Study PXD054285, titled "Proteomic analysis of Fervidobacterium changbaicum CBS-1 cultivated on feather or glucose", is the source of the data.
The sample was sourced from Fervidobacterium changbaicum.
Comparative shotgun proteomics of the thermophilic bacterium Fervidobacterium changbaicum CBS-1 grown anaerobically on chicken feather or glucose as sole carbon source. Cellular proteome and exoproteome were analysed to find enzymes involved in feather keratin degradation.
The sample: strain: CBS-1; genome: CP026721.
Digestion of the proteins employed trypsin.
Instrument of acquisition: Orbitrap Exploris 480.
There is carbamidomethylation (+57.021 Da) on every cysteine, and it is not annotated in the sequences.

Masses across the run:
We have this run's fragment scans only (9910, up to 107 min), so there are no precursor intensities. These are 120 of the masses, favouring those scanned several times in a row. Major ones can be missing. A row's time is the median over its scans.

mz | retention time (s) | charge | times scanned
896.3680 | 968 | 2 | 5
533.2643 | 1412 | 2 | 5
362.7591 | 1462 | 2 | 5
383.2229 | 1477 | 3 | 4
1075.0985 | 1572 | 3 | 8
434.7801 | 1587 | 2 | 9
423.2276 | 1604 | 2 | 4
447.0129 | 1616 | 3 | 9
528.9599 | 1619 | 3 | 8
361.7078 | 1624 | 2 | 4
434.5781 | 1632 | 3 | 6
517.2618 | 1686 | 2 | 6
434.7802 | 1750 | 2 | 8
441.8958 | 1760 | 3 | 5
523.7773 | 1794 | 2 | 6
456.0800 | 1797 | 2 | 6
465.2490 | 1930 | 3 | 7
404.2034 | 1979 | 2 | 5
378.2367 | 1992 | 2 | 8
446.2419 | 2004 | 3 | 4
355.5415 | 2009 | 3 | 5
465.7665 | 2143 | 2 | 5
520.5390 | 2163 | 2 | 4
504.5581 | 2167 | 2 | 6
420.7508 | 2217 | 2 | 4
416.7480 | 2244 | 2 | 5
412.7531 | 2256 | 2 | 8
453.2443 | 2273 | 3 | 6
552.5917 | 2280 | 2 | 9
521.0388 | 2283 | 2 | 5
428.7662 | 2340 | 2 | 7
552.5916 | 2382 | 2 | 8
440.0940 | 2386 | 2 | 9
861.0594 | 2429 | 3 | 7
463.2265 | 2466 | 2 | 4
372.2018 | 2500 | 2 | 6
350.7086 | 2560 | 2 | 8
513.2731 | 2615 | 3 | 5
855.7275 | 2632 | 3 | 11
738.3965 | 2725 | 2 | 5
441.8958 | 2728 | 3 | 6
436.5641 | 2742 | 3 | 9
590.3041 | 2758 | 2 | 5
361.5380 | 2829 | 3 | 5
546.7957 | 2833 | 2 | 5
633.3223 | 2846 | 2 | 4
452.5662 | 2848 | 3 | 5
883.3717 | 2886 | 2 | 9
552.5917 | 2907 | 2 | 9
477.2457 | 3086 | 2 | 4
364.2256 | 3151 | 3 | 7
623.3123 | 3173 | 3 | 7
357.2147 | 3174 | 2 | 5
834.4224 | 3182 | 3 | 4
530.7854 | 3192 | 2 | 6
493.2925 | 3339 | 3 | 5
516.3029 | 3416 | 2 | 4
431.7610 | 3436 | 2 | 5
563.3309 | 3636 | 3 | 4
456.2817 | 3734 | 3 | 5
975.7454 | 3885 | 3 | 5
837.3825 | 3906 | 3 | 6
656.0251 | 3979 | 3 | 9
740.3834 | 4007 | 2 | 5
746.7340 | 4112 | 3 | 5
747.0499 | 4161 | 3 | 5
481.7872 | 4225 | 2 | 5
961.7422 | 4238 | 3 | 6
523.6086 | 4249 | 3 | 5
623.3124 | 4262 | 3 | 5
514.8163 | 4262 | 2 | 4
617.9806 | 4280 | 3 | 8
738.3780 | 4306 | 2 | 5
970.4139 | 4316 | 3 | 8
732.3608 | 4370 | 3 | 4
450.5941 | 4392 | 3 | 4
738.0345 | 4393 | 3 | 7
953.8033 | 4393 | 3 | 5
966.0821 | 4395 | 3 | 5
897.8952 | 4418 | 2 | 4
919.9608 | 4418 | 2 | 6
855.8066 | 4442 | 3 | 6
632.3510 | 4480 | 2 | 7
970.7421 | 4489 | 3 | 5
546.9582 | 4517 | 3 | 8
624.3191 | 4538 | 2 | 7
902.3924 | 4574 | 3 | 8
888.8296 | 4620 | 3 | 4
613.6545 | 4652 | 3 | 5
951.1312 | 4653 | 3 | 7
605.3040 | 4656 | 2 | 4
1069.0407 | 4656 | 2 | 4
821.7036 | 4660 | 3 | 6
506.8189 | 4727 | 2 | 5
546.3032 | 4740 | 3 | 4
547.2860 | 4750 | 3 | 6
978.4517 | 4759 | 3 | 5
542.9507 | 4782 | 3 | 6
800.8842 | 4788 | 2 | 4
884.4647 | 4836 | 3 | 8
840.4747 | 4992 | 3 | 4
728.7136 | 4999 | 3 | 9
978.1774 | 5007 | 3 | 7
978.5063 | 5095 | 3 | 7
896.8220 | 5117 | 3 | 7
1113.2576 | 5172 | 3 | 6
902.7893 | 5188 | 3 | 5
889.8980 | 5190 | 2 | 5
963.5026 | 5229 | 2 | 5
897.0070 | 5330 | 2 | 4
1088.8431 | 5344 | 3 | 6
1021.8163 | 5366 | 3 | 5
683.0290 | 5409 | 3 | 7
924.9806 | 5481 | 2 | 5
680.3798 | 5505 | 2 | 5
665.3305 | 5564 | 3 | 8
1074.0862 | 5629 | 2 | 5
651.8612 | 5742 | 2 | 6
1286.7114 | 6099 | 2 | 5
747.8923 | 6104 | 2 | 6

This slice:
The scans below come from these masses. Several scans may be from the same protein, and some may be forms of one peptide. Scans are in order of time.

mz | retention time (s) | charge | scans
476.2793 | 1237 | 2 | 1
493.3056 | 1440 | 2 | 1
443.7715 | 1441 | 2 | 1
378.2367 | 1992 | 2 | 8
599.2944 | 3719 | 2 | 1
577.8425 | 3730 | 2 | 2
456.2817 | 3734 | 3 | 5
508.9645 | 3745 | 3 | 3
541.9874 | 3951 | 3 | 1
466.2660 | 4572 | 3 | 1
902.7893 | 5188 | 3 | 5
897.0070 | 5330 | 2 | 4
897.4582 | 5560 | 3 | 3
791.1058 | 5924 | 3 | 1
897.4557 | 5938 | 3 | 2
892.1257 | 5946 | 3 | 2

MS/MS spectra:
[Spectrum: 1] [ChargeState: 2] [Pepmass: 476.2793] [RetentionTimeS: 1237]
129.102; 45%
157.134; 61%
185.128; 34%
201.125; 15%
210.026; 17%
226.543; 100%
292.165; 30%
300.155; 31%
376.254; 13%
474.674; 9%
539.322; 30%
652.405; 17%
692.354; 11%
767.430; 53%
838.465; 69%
Peak annotations:
- 376.254: y3
- 539.322: y4
- 652.405: y5
- 767.430: y6
- 838.465: y7
- 185.128: b2
- 300.155: b3
- 129.102: y1-H2O
- 157.134: a2
- 292.165: YK internal
Sequence: IADIYKTK
Probability: 99%
Runners-up: none

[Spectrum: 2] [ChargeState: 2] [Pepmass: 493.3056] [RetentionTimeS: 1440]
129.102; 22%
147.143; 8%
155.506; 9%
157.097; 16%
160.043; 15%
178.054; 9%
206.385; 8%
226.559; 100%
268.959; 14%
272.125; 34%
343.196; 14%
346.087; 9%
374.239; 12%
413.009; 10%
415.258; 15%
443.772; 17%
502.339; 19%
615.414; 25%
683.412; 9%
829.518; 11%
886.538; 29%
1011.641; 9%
Peak annotations:
- 374.239: y4
- 502.339: y5
- 615.414: y6
- 829.518: y8
- 415.258: y8^2
- 886.538: y9
- 443.772: y9^2
- 157.097: b2
- 272.125: b3
- 129.102: a2
Sequence: VGDVIKVAGK
Probability: 99%
Runners-up: none

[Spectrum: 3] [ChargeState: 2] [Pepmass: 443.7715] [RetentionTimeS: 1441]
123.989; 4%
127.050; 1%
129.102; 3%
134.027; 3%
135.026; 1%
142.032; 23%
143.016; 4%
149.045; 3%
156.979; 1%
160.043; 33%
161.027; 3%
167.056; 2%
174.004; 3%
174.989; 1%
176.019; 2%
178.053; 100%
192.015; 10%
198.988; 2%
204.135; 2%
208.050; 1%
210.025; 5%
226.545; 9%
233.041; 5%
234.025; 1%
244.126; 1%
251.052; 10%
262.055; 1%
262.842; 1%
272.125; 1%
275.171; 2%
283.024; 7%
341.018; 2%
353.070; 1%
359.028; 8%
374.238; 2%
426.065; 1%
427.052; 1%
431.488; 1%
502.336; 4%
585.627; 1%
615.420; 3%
Compared with scan 2, the neutral mass is about 99.07 Da lighter. The peaks in common include scan 2's y4, y5 and y6.
Peak annotations:
- 204.135: y2
- 275.171: y3
- 374.238: y4
- 502.336: y5
- 615.420: y6
- 272.125: b3
- 129.102: y1-H2O
- 244.126: a3
Sequence: GDVIKVAGK
Probability: 85%
Runners-up: none

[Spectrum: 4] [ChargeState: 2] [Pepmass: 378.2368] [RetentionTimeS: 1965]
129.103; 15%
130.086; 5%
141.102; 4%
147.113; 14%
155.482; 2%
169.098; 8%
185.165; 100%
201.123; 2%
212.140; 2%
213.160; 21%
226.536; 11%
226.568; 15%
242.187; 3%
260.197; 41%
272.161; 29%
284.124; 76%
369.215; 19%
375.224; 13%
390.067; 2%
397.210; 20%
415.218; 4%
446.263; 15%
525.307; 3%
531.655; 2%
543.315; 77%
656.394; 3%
Peak annotations:
- 147.113: y1
- 260.197: y2
- 375.224: y3
- 446.263: y4
- 543.315: y5
- 272.161: y5^2
- 656.394: y6
- 213.160: b2
- 129.103: y1-H2O
- 130.086: y1-NH3
- 242.187: y2-H2O
- 525.307: y5-H2O
- 185.165: a2
- 141.102: PA-CO internal
- 169.098: PA internal
- 284.124: PAD internal
- 397.210: LPAD internal
Sequence: VLPADLK
Probability: 98%
Runners-up: none

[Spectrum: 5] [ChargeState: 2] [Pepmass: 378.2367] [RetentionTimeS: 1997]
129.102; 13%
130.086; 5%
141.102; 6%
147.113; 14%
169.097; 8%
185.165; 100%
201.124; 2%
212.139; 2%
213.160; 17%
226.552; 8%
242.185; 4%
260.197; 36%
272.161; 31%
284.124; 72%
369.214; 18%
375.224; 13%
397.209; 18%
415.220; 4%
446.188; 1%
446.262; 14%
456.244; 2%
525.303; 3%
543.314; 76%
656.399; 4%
Same precursor as scan 4. The peaks in common include that scan's b2, y1, y2, y3, y4, y5, y5^2 and y6.
Peak annotations:
- 147.113: y1
- 260.197: y2
- 375.224: y3
- 446.262: y4
- 543.314: y5
- 272.161: y5^2
- 656.399: y6
- 213.160: b2
- 129.102: y1-H2O
- 130.086: y1-NH3
- 242.185: y2-H2O
- 525.303: y5-H2O
- 185.165: a2
- 141.102: PA-CO internal
- 169.097: PA internal
- 284.124: PAD internal
- 397.209: LPAD internal
Sequence: VLPADLK
Probability: 98%
Runners-up: none

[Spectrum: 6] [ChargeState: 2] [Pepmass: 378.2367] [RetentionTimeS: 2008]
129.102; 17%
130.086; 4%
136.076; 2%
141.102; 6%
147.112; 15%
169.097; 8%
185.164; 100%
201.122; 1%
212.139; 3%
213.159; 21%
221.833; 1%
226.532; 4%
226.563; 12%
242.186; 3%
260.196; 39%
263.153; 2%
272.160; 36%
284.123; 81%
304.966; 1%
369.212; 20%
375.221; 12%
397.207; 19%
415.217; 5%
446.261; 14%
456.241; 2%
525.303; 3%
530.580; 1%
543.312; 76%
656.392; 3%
The same precursor as scan 5 and at about the same time. Recurring here: scan 5's b2, y1, y2, y3, y4, y5, y5^2 and y6.
Peak annotations:
- 147.112: y1
- 260.196: y2
- 375.221: y3
- 446.261: y4
- 543.312: y5
- 272.160: y5^2
- 656.392: y6
- 213.159: b2
- 129.102: y1-H2O
- 130.086: y1-NH3
- 242.186: y2-H2O
- 525.303: y5-H2O
- 263.153: y5-H2O^2
- 185.164: a2
- 141.102: PA-CO internal
- 169.097: PA internal
- 284.123: PAD internal
- 397.207: LPAD internal
Sequence: VLPADLK
Probability: 98%
Runners-up: none

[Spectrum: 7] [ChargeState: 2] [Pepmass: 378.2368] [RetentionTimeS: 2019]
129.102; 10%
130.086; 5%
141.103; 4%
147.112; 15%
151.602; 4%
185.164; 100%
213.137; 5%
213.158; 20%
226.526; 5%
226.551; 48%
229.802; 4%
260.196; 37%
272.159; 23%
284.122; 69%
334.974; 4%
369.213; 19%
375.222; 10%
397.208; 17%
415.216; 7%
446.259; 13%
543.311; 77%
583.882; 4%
Same precursor as scan 4. The peaks in common include scan 4's b2, y1, y2, y3, y4, y5 and y5^2.
Peak annotations:
- 147.112: y1
- 260.196: y2
- 375.222: y3
- 446.259: y4
- 543.311: y5
- 272.159: y5^2
- 213.158: b2
- 129.102: y1-H2O
- 130.086: y1-NH3
- 185.164: a2
- 284.122: PAD internal
- 397.208: LPAD internal
Sequence: VLPADLK
Probability: 90%
Runners-up: none

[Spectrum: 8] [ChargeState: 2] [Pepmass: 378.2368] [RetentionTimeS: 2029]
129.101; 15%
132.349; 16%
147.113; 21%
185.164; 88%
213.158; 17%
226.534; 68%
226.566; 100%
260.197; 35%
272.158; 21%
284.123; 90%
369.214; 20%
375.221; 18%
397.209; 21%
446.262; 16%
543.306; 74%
Same precursor as scan 4. Shared peaks include scan 4's b2, y1, y2, y3, y4, y5 and y5^2.
Peak annotations:
- 147.113: y1
- 260.197: y2
- 375.221: y3
- 446.262: y4
- 543.306: y5
- 272.158: y5^2
- 213.158: b2
- 129.101: y1-H2O
- 185.164: a2
- 284.123: PAD internal
- 397.209: LPAD internal
Sequence: VLPADLK
Probability: 90%
Runners-up: none

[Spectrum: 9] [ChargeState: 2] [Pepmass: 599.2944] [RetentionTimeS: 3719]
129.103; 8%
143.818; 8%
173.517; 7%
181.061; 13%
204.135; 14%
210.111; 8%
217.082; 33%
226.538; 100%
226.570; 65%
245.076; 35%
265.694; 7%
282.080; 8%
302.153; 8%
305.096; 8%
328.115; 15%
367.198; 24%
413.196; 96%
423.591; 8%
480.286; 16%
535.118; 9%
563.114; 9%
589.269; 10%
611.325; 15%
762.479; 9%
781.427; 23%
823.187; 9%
Peak annotations:
- 204.135: y2
- 367.198: y3
- 480.286: y4
- 611.325: y5
- 781.427: y7
- 245.076: b2
- 129.103: y1-H2O
- 328.115: b3-H2O
- 217.082: a2
- 302.153: GIM internal
Sequence: DETAGIMLYGK
Probability: 99%
Runners-up: none

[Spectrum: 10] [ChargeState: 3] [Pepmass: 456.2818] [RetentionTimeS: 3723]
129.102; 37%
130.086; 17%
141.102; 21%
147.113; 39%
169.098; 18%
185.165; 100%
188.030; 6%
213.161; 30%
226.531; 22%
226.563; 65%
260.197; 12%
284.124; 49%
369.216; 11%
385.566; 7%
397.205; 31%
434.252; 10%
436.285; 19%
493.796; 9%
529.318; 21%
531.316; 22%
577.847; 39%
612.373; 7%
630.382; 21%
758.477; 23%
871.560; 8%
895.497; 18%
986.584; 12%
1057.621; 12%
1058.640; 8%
Relative to scan 4, the neutral mass is about 611.36 Da heavier. Recurring here: that scan's b2, y1 and y2. Shifted by that mass, divided by the ion's charge: that scan's y3 to 986.584 (y9 here), y4 to 1057.621 (y10 here), y5^2 to 577.847 (y11^2 here).
Peak annotations:
- 147.113: y1
- 260.197: y2
- 531.316: y5
- 630.382: y6
- 758.477: y7
- 871.560: y8
- 436.285: y8^2
- 986.584: y9
- 493.796: y9^2
- 1057.621: y10
- 529.318: y10^2
- 577.847: y11^2
- 385.566: y11^3
- 213.161: b2
- 129.102: y1-H2O
- 130.086: y1-NH3
- 612.373: y6-H2O
- 185.165: a2
- 141.102: PA-CO internal
- 169.098: PA internal
- 284.124: PAD internal
- 397.205: LPAD internal
Sequence: VLPADLKVGDVIK
Probability: 99%
Runners-up: none

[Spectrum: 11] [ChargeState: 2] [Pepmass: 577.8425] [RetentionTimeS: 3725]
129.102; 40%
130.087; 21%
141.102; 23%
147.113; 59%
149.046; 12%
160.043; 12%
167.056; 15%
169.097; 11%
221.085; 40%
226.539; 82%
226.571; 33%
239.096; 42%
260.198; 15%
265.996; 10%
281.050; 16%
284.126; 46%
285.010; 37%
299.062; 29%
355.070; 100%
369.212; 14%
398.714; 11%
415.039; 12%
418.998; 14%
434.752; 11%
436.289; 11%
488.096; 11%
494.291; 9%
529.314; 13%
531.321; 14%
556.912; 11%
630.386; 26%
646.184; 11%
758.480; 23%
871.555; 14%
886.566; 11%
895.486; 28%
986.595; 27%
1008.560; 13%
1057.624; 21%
Relative to scan 10, the neutral mass is about 212.15 Da lighter. The peaks in common include that scan's y5, y6, y7, y8, y8^2, y9, y10 and y10^2.
Peak annotations:
- 147.113: y1
- 260.198: y2
- 531.321: y5
- 630.386: y6
- 758.480: y7
- 871.555: y8
- 436.289: y8^2
- 986.595: y9
- 1057.624: y10
- 529.314: y10^2
- 169.097: b2
- 284.126: b3
- 398.714: b8^2
- 895.486: b9
- 1008.560: b10
- 129.102: y1-H2O
- 130.087: y1-NH3
- 141.102: a2
Sequence: PADLKVGDVIK
Probability: 99%
Runners-up: none

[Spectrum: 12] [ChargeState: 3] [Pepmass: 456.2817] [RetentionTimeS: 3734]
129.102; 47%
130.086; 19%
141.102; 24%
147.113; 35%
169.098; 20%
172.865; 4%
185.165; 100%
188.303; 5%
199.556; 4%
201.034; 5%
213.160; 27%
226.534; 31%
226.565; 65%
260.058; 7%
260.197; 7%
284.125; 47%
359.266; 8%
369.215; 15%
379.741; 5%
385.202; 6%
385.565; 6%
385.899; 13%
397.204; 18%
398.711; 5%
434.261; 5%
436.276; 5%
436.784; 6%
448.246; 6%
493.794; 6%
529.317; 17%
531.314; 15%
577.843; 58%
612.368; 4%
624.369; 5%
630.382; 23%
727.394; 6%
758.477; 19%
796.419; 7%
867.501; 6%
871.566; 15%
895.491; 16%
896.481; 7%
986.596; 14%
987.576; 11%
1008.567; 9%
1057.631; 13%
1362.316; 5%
Same precursor as scan 10 and at about the same time. Shared peaks include scan 10's y7, y8, y9, y9^2, y10, y10^2, y11^2 and y11^3.
Peak annotations:
- 147.113: y1
- 260.197: y2
- 359.266: y3
- 531.314: y5
- 630.382: y6
- 758.477: y7
- 379.741: y7^2
- 871.566: y8
- 986.596: y9
- 493.794: y9^2
- 1057.631: y10
- 529.317: y10^2
- 577.843: y11^2
- 385.565: y11^3
- 213.160: b2
- 1008.567: b10
- 129.102: y1-H2O
- 130.086: y1-NH3
- 612.368: y6-H2O
- 185.165: a2
- 141.102: PA-CO internal
- 169.098: PA internal
- 284.125: PAD internal
- 624.369: PADLKV internal
Sequence: VLPADLKVGDVIK
Probability: 99%
Runners-up: none

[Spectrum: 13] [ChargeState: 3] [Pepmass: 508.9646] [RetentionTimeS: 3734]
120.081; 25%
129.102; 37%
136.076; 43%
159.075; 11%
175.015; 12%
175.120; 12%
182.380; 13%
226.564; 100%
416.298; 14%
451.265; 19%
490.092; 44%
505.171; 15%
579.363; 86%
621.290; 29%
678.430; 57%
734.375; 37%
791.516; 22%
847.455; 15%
Peak annotations:
- 416.298: y3
- 579.363: y4
- 678.430: y5
- 791.516: y6
- 621.290: b5
- 734.375: b6
- 847.455: b7
- 129.102: y1-H2O
- 120.081: Imm-F
- 136.076: Imm-Y
Sequence: TDKFEILVYIRK
Probability: 90%
Runners-up: none

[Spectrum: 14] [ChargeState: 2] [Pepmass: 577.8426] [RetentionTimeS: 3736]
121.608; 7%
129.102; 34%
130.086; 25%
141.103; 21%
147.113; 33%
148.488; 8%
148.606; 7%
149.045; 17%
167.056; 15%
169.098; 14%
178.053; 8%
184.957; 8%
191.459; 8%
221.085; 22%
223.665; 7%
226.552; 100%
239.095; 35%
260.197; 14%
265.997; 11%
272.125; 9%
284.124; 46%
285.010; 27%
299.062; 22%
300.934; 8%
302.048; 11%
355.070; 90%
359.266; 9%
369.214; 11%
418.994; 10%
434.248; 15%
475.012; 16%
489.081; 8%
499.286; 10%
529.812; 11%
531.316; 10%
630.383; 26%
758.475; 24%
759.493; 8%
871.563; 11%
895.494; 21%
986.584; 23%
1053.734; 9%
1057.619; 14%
The same precursor as scan 11 and at about the same time. The peaks in common include scan 11's y1, y2, y5, y6, y7, y8, y9 and y10.
Peak annotations:
- 147.113: y1
- 260.197: y2
- 359.266: y3
- 531.316: y5
- 630.383: y6
- 758.475: y7
- 871.563: y8
- 986.584: y9
- 1057.619: y10
- 169.098: b2
- 284.124: b3
- 895.494: b9
- 129.102: y1-H2O
- 130.086: y1-NH3
- 141.103: a2
- 272.125: VGD internal
Sequence: PADLKVGDVIK
Probability: 99%
Runners-up: none

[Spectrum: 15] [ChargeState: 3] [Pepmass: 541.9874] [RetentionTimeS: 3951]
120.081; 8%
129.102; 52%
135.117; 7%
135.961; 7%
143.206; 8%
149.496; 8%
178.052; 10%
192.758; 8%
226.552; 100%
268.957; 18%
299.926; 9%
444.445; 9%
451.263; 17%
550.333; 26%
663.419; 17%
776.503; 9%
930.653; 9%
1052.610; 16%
Peak annotations:
- 451.263: y3
- 550.333: y4
- 663.419: y5
- 776.503: y6
- 1052.610: y8
- 120.081: Imm-F
Sequence: VKTDKFEILVYIR
Probability: 90%
Runners-up: none

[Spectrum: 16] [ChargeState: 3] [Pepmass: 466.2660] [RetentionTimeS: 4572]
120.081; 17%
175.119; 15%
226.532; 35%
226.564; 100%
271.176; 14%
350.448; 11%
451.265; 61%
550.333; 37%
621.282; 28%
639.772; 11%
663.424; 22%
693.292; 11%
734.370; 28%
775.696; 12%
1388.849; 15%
Against scan 13, the neutral mass is about 128.10 Da lighter. The peaks in common include scan 13's b5 and b6. Shifted by that mass: that scan's y4 to 451.265 (y3 here), y5 to 550.333 (y4 here).
Peak annotations:
- 175.119: y1
- 451.265: y3
- 550.333: y4
- 621.282: b5
- 734.370: b6
- 271.176: y2-NH3
- 120.081: Imm-F
Sequence: TDKFEILVYIR
Probability: 99%
Runners-up: none

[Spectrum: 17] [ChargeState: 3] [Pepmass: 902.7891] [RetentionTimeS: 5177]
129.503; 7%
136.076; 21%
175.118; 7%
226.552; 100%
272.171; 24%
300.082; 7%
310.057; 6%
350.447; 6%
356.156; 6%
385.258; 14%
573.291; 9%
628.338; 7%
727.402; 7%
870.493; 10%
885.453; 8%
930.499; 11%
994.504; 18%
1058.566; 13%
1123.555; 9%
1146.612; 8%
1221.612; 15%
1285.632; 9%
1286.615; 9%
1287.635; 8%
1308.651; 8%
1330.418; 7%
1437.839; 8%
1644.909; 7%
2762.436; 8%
Peak annotations:
- 175.118: y1
- 272.171: y2
- 385.258: y3
- 994.504: y8
- 1285.632: y10
- 628.338: b6
- 727.402: b7
- 885.453: b9
- 573.291: b11^2
- 1308.651: b12
- 930.499: y8-CH4SO
- 1058.566: y9-CH4SO
- 136.076: Imm-Y
Sequence: VGDKVEVTGIM[+15.9949]YLYQGM[+15.9949]YEILPR
Probability: 90%
Runners-up: none

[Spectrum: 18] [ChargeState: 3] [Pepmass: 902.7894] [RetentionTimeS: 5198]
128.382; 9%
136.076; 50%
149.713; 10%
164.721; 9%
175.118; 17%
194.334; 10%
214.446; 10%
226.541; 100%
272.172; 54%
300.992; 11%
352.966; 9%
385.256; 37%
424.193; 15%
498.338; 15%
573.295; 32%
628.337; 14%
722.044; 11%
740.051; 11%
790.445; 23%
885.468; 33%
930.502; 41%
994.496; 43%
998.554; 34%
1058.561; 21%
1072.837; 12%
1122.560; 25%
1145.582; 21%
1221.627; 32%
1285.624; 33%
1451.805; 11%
The same precursor as scan 17 and at about the same time. Recurring here: scan 17's b6, b9, b11^2, y1, y2, y3, y8 and y10.
Peak annotations:
- 175.118: y1
- 272.172: y2
- 385.256: y3
- 498.338: y4
- 790.445: y6
- 994.496: y8
- 1122.560: y9
- 1285.624: y10
- 628.337: b6
- 885.468: b9
- 998.554: b10
- 1145.582: b11
- 573.295: b11^2
- 930.502: y8-CH4SO
- 1058.561: y9-CH4SO
- 1221.627: y10-CH4SO
- 424.193: IM[+15.9949]Y internal
- 136.076: Imm-Y
Sequence: VGDKVEVTGIM[+15.9949]YLYQGM[+15.9949]YEILPR
Probability: 99%
Runners-up: none

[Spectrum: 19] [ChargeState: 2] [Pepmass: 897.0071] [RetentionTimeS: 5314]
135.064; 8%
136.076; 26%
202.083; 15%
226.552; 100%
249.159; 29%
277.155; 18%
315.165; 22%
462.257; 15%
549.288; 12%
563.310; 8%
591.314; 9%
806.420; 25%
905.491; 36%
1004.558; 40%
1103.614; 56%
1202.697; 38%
Peak annotations:
- 462.257: y4
- 549.288: y5
- 806.420: y8
- 905.491: y9
- 1004.558: y10
- 1103.614: y11
- 1202.697: y12
- 277.155: b2
- 591.314: b5
- 249.159: a2
- 202.083: SN internal
- 315.165: LSN internal
- 136.076: Imm-Y
Sequence: YLSNLVVVVGTVSSVEK
Probability: 99%
Runners-up: none

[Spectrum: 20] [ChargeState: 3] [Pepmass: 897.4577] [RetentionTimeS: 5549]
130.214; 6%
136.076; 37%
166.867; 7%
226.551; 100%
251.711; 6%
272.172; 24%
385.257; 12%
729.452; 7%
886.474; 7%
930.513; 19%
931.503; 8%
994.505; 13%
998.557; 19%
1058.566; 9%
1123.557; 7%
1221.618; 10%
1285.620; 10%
Against scan 17, this peptide measures about 15.99 Da lighter. Recurring here: that scan's y2, y3, y8 and y10.
Peak annotations:
- 272.172: y2
- 385.257: y3
- 994.505: y8
- 1285.620: y10
- 998.557: b10
- 1058.566: y9-CH4SO
- 136.076: Imm-Y
Sequence: VGDKVEVTGIMYLYQGM[+15.9949]YEILPR
Probability: 60%
Runners-up: none

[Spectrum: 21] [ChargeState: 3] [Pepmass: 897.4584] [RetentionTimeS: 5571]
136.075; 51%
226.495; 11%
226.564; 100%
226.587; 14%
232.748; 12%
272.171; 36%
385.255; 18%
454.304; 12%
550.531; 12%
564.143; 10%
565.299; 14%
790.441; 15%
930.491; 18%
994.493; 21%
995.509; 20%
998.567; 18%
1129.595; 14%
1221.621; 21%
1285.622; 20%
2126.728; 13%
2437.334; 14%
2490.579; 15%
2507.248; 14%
Against scan 17, this peptide measures about 15.99 Da lighter. Recurring here: scan 17's y2, y3, y8 and y10. Moved by the same mass, divided by the ion's charge: scan 17's b11^2 to 565.299.
Peak annotations:
- 272.171: y2
- 385.255: y3
- 790.441: y6
- 994.493: y8
- 1285.622: y10
- 1129.595: b11
- 565.299: b11^2
- 1221.621: y10-CH4SO
- 136.075: Imm-Y
Sequence: VGDKVEVTGIMYLYQGM[+15.9949]YEILPR
Probability: 90%
Runners-up: none

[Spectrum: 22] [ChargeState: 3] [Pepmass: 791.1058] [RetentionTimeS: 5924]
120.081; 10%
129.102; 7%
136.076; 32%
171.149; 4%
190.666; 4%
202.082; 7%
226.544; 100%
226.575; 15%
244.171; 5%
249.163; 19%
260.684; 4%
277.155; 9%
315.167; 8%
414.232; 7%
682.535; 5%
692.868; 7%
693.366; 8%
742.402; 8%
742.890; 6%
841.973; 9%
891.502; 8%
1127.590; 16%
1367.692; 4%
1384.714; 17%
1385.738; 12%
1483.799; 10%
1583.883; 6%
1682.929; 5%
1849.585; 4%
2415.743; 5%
Relative to scan 19, this peptide measures about 578.30 Da heavier. Recurring here: scan 19's b2. Moved by the same mass: that scan's y5 to 1127.590 (y9 here), y9 to 1483.799 (y13 here).
Peak annotations:
- 1127.590: y9
- 692.868: y12^2
- 1483.799: y13
- 742.402: y13^2
- 277.155: b2
- 1367.692: y12-NH3
- 249.163: a2
- 315.167: LSN internal
- 120.081: Imm-F
- 136.076: Imm-Y
- 693.366: y12^2+i
Sequence: YLSNLVVVVGTVSSVEKFQFR
Probability: 60%
Runners-up: none

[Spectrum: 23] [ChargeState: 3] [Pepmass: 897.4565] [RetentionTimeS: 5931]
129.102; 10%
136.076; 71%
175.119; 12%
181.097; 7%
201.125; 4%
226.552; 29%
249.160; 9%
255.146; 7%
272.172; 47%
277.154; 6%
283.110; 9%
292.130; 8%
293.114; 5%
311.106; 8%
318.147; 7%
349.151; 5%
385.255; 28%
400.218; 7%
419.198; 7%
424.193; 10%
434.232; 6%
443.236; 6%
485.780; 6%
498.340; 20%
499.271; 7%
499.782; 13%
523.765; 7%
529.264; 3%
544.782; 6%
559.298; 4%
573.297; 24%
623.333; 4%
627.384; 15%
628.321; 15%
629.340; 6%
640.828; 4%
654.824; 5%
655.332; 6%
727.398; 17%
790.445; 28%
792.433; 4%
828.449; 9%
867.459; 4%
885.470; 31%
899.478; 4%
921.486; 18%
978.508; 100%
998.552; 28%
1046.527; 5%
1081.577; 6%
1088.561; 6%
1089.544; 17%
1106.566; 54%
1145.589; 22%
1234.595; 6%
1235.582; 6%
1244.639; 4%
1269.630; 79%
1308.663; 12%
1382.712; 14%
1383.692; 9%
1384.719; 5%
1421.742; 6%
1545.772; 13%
Same precursor as scan 21, but 6 min later. A modification may sit on another residue here, which would move the fragments between the two sites. Shared peaks include scan 21's y2, y3 and y6.
Peak annotations:
- 175.119: y1
- 272.172: y2
- 385.255: y3
- 498.340: y4
- 627.384: y5
- 790.445: y6
- 921.486: y7
- 978.508: y8
- 1106.566: y9
- 1269.630: y10
- 1382.712: y11
- 1545.772: y12
- 400.218: b4
- 727.398: b7
- 828.449: b8
- 885.470: b9
- 443.236: b9^2
- 998.552: b10
- 499.782: b10^2
- 1145.589: b11
- 573.297: b11^2
- 1308.663: b12
- 654.824: b12^2
- 1421.742: b13
- 255.146: y2-NH3
- 1088.561: y9-H2O
- 1089.544: y9-NH3
- 544.782: y9-H2O^2
- 867.459: b9-H2O
- 434.232: b9-H2O^2
- 129.102: a2
- 201.125: VT internal
- 249.160: YL-CO internal
- 277.154: YL internal
- 283.110: M[+15.9949]Y-CO internal
- 292.130: YQ internal
- 293.114: YE internal
- 311.106: M[+15.9949]Y internal
- 318.147: GIM[+15.9949] internal
- 349.151: YQG internal
- 419.198: TGIM[+15.9949] internal
- 424.193: IM[+15.9949]Y internal
- 136.076: Imm-Y
- 655.332: b12^2+i
Sequence: VGDKVEVTGIM[+15.9949]YLYQGMYEILPR
Probability: 99%
Runners-up: none

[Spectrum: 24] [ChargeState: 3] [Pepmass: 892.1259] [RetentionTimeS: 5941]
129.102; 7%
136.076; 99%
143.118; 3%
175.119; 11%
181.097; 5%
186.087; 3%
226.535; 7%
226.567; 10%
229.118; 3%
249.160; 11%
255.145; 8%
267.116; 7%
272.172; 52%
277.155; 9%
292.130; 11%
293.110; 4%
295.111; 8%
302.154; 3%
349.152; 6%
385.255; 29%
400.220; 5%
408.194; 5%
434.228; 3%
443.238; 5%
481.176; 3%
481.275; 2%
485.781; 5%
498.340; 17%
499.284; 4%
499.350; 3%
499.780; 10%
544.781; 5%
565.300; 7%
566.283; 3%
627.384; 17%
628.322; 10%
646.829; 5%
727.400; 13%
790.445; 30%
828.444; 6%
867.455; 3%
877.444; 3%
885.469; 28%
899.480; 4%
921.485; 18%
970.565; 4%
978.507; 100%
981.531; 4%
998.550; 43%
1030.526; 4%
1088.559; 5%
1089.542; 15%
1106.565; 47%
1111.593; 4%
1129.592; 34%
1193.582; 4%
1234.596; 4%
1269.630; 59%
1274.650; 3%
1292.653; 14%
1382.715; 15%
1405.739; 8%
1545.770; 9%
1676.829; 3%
Against scan 23, this peptide measures about 15.99 Da lighter. The peaks in common include that scan's y5, y6, y7, y8, y9, y10, y11 and y12. Shifted by that mass, divided by the ion's charge: that scan's b11 to 1129.592, b11^2 to 565.300, b12 to 1292.653, b12^2 to 646.829, b13 to 1405.739.
Peak annotations:
- 175.119: y1
- 272.172: y2
- 385.255: y3
- 498.340: y4
- 627.384: y5
- 790.445: y6
- 921.485: y7
- 978.507: y8
- 1106.565: y9
- 1269.630: y10
- 1382.715: y11
- 1545.770: y12
- 1676.829: y13
- 400.220: b4
- 499.284: b5
- 727.400: b7
- 828.444: b8
- 885.469: b9
- 443.238: b9^2
- 998.550: b10
- 499.780: b10^2
- 1129.592: b11
- 565.300: b11^2
- 1292.653: b12
- 646.829: b12^2
- 1405.739: b13
- 877.444: b16^2
- 255.145: y2-NH3
- 1089.542: y9-NH3
- 544.781: y9-H2O^2
- 481.275: b5-H2O
- 867.455: b9-H2O
- 434.228: b9-H2O^2
- 981.531: b10-NH3
- 1274.650: b12-H2O
- 1193.582: b21-NH3^2
- 129.102: a2
- 186.087: QG internal
- 229.118: VE internal
- 249.160: YL-CO internal
- 267.116: MY-CO internal
- 277.155: YL internal
- 292.130: YQ internal
- 295.111: MY internal
- 302.154: GIM internal
- 349.152: YQG internal
- 408.194: IMY internal
- 481.176: GMYE internal
- 136.076: Imm-Y
Sequence: VGDKVEVTGIMYLYQGMYEILPR
Probability: 99%
Runners-up: none

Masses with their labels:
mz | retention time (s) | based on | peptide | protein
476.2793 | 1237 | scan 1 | IADIYKTK | Nucleotide-binding protein (A0ABX5QSW8)
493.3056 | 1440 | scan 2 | VGDVIKVAGK | Nucleotide-binding protein (A0ABX5QSW8)
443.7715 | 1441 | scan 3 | GDVIKVAGK | Nucleotide-binding protein (A0ABX5QSW8)
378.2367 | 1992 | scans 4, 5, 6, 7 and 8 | VLPADLK | Nucleotide-binding protein (A0ABX5QSW8)
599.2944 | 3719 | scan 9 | DETAGIMLYGK | Nucleotide-binding protein (A0ABX5QSW8)
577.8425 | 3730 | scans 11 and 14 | PADLKVGDVIK | Nucleotide-binding protein (A0ABX5QSW8)
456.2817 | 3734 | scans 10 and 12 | VLPADLKVGDVIK | Nucleotide-binding protein (A0ABX5QSW8)
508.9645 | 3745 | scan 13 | TDKFEILVYIRK | Nucleotide-binding protein (A0ABX5QSW8)
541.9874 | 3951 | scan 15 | VKTDKFEILVYIR | Nucleotide-binding protein (A0ABX5QSW8)
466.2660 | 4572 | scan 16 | TDKFEILVYIR | Nucleotide-binding protein (A0ABX5QSW8)
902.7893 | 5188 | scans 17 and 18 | VGDKVEVTGIM[+15.9949]YLYQGM[+15.9949]YEILPR | Nucleotide-binding protein (A0ABX5QSW8)
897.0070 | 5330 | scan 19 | YLSNLVVVVGTVSSVEK | Nucleotide-binding protein (A0ABX5QSW8)
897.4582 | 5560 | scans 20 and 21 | VGDKVEVTGIMYLYQGM[+15.9949]YEILPR | Nucleotide-binding protein (A0ABX5QSW8)
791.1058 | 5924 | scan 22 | YLSNLVVVVGTVSSVEKFQFR (uncertain) | Nucleotide-binding protein (A0ABX5QSW8), if the peptide is right
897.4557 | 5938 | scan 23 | VGDKVEVTGIM[+15.9949]YLYQGMYEILPR | Nucleotide-binding protein (A0ABX5QSW8)
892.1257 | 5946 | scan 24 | VGDKVEVTGIMYLYQGMYEILPR | Nucleotide-binding protein (A0ABX5QSW8)

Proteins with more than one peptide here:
- Scans 1, 2, 3, 4, 5, 6, 7, 8, 9, 10, 11, 12, 13, 14, 15, 16, 17, 18, 19, 21, 23 and 24: 12 peptides of Nucleotide-binding protein (CBS1_07560, A0ABX5QSW8). These scans cover residues 24-31, 58-85, 121-137, 142-155 and 166-188 of its 196 residues. Scans 20 and 22 may belong here too.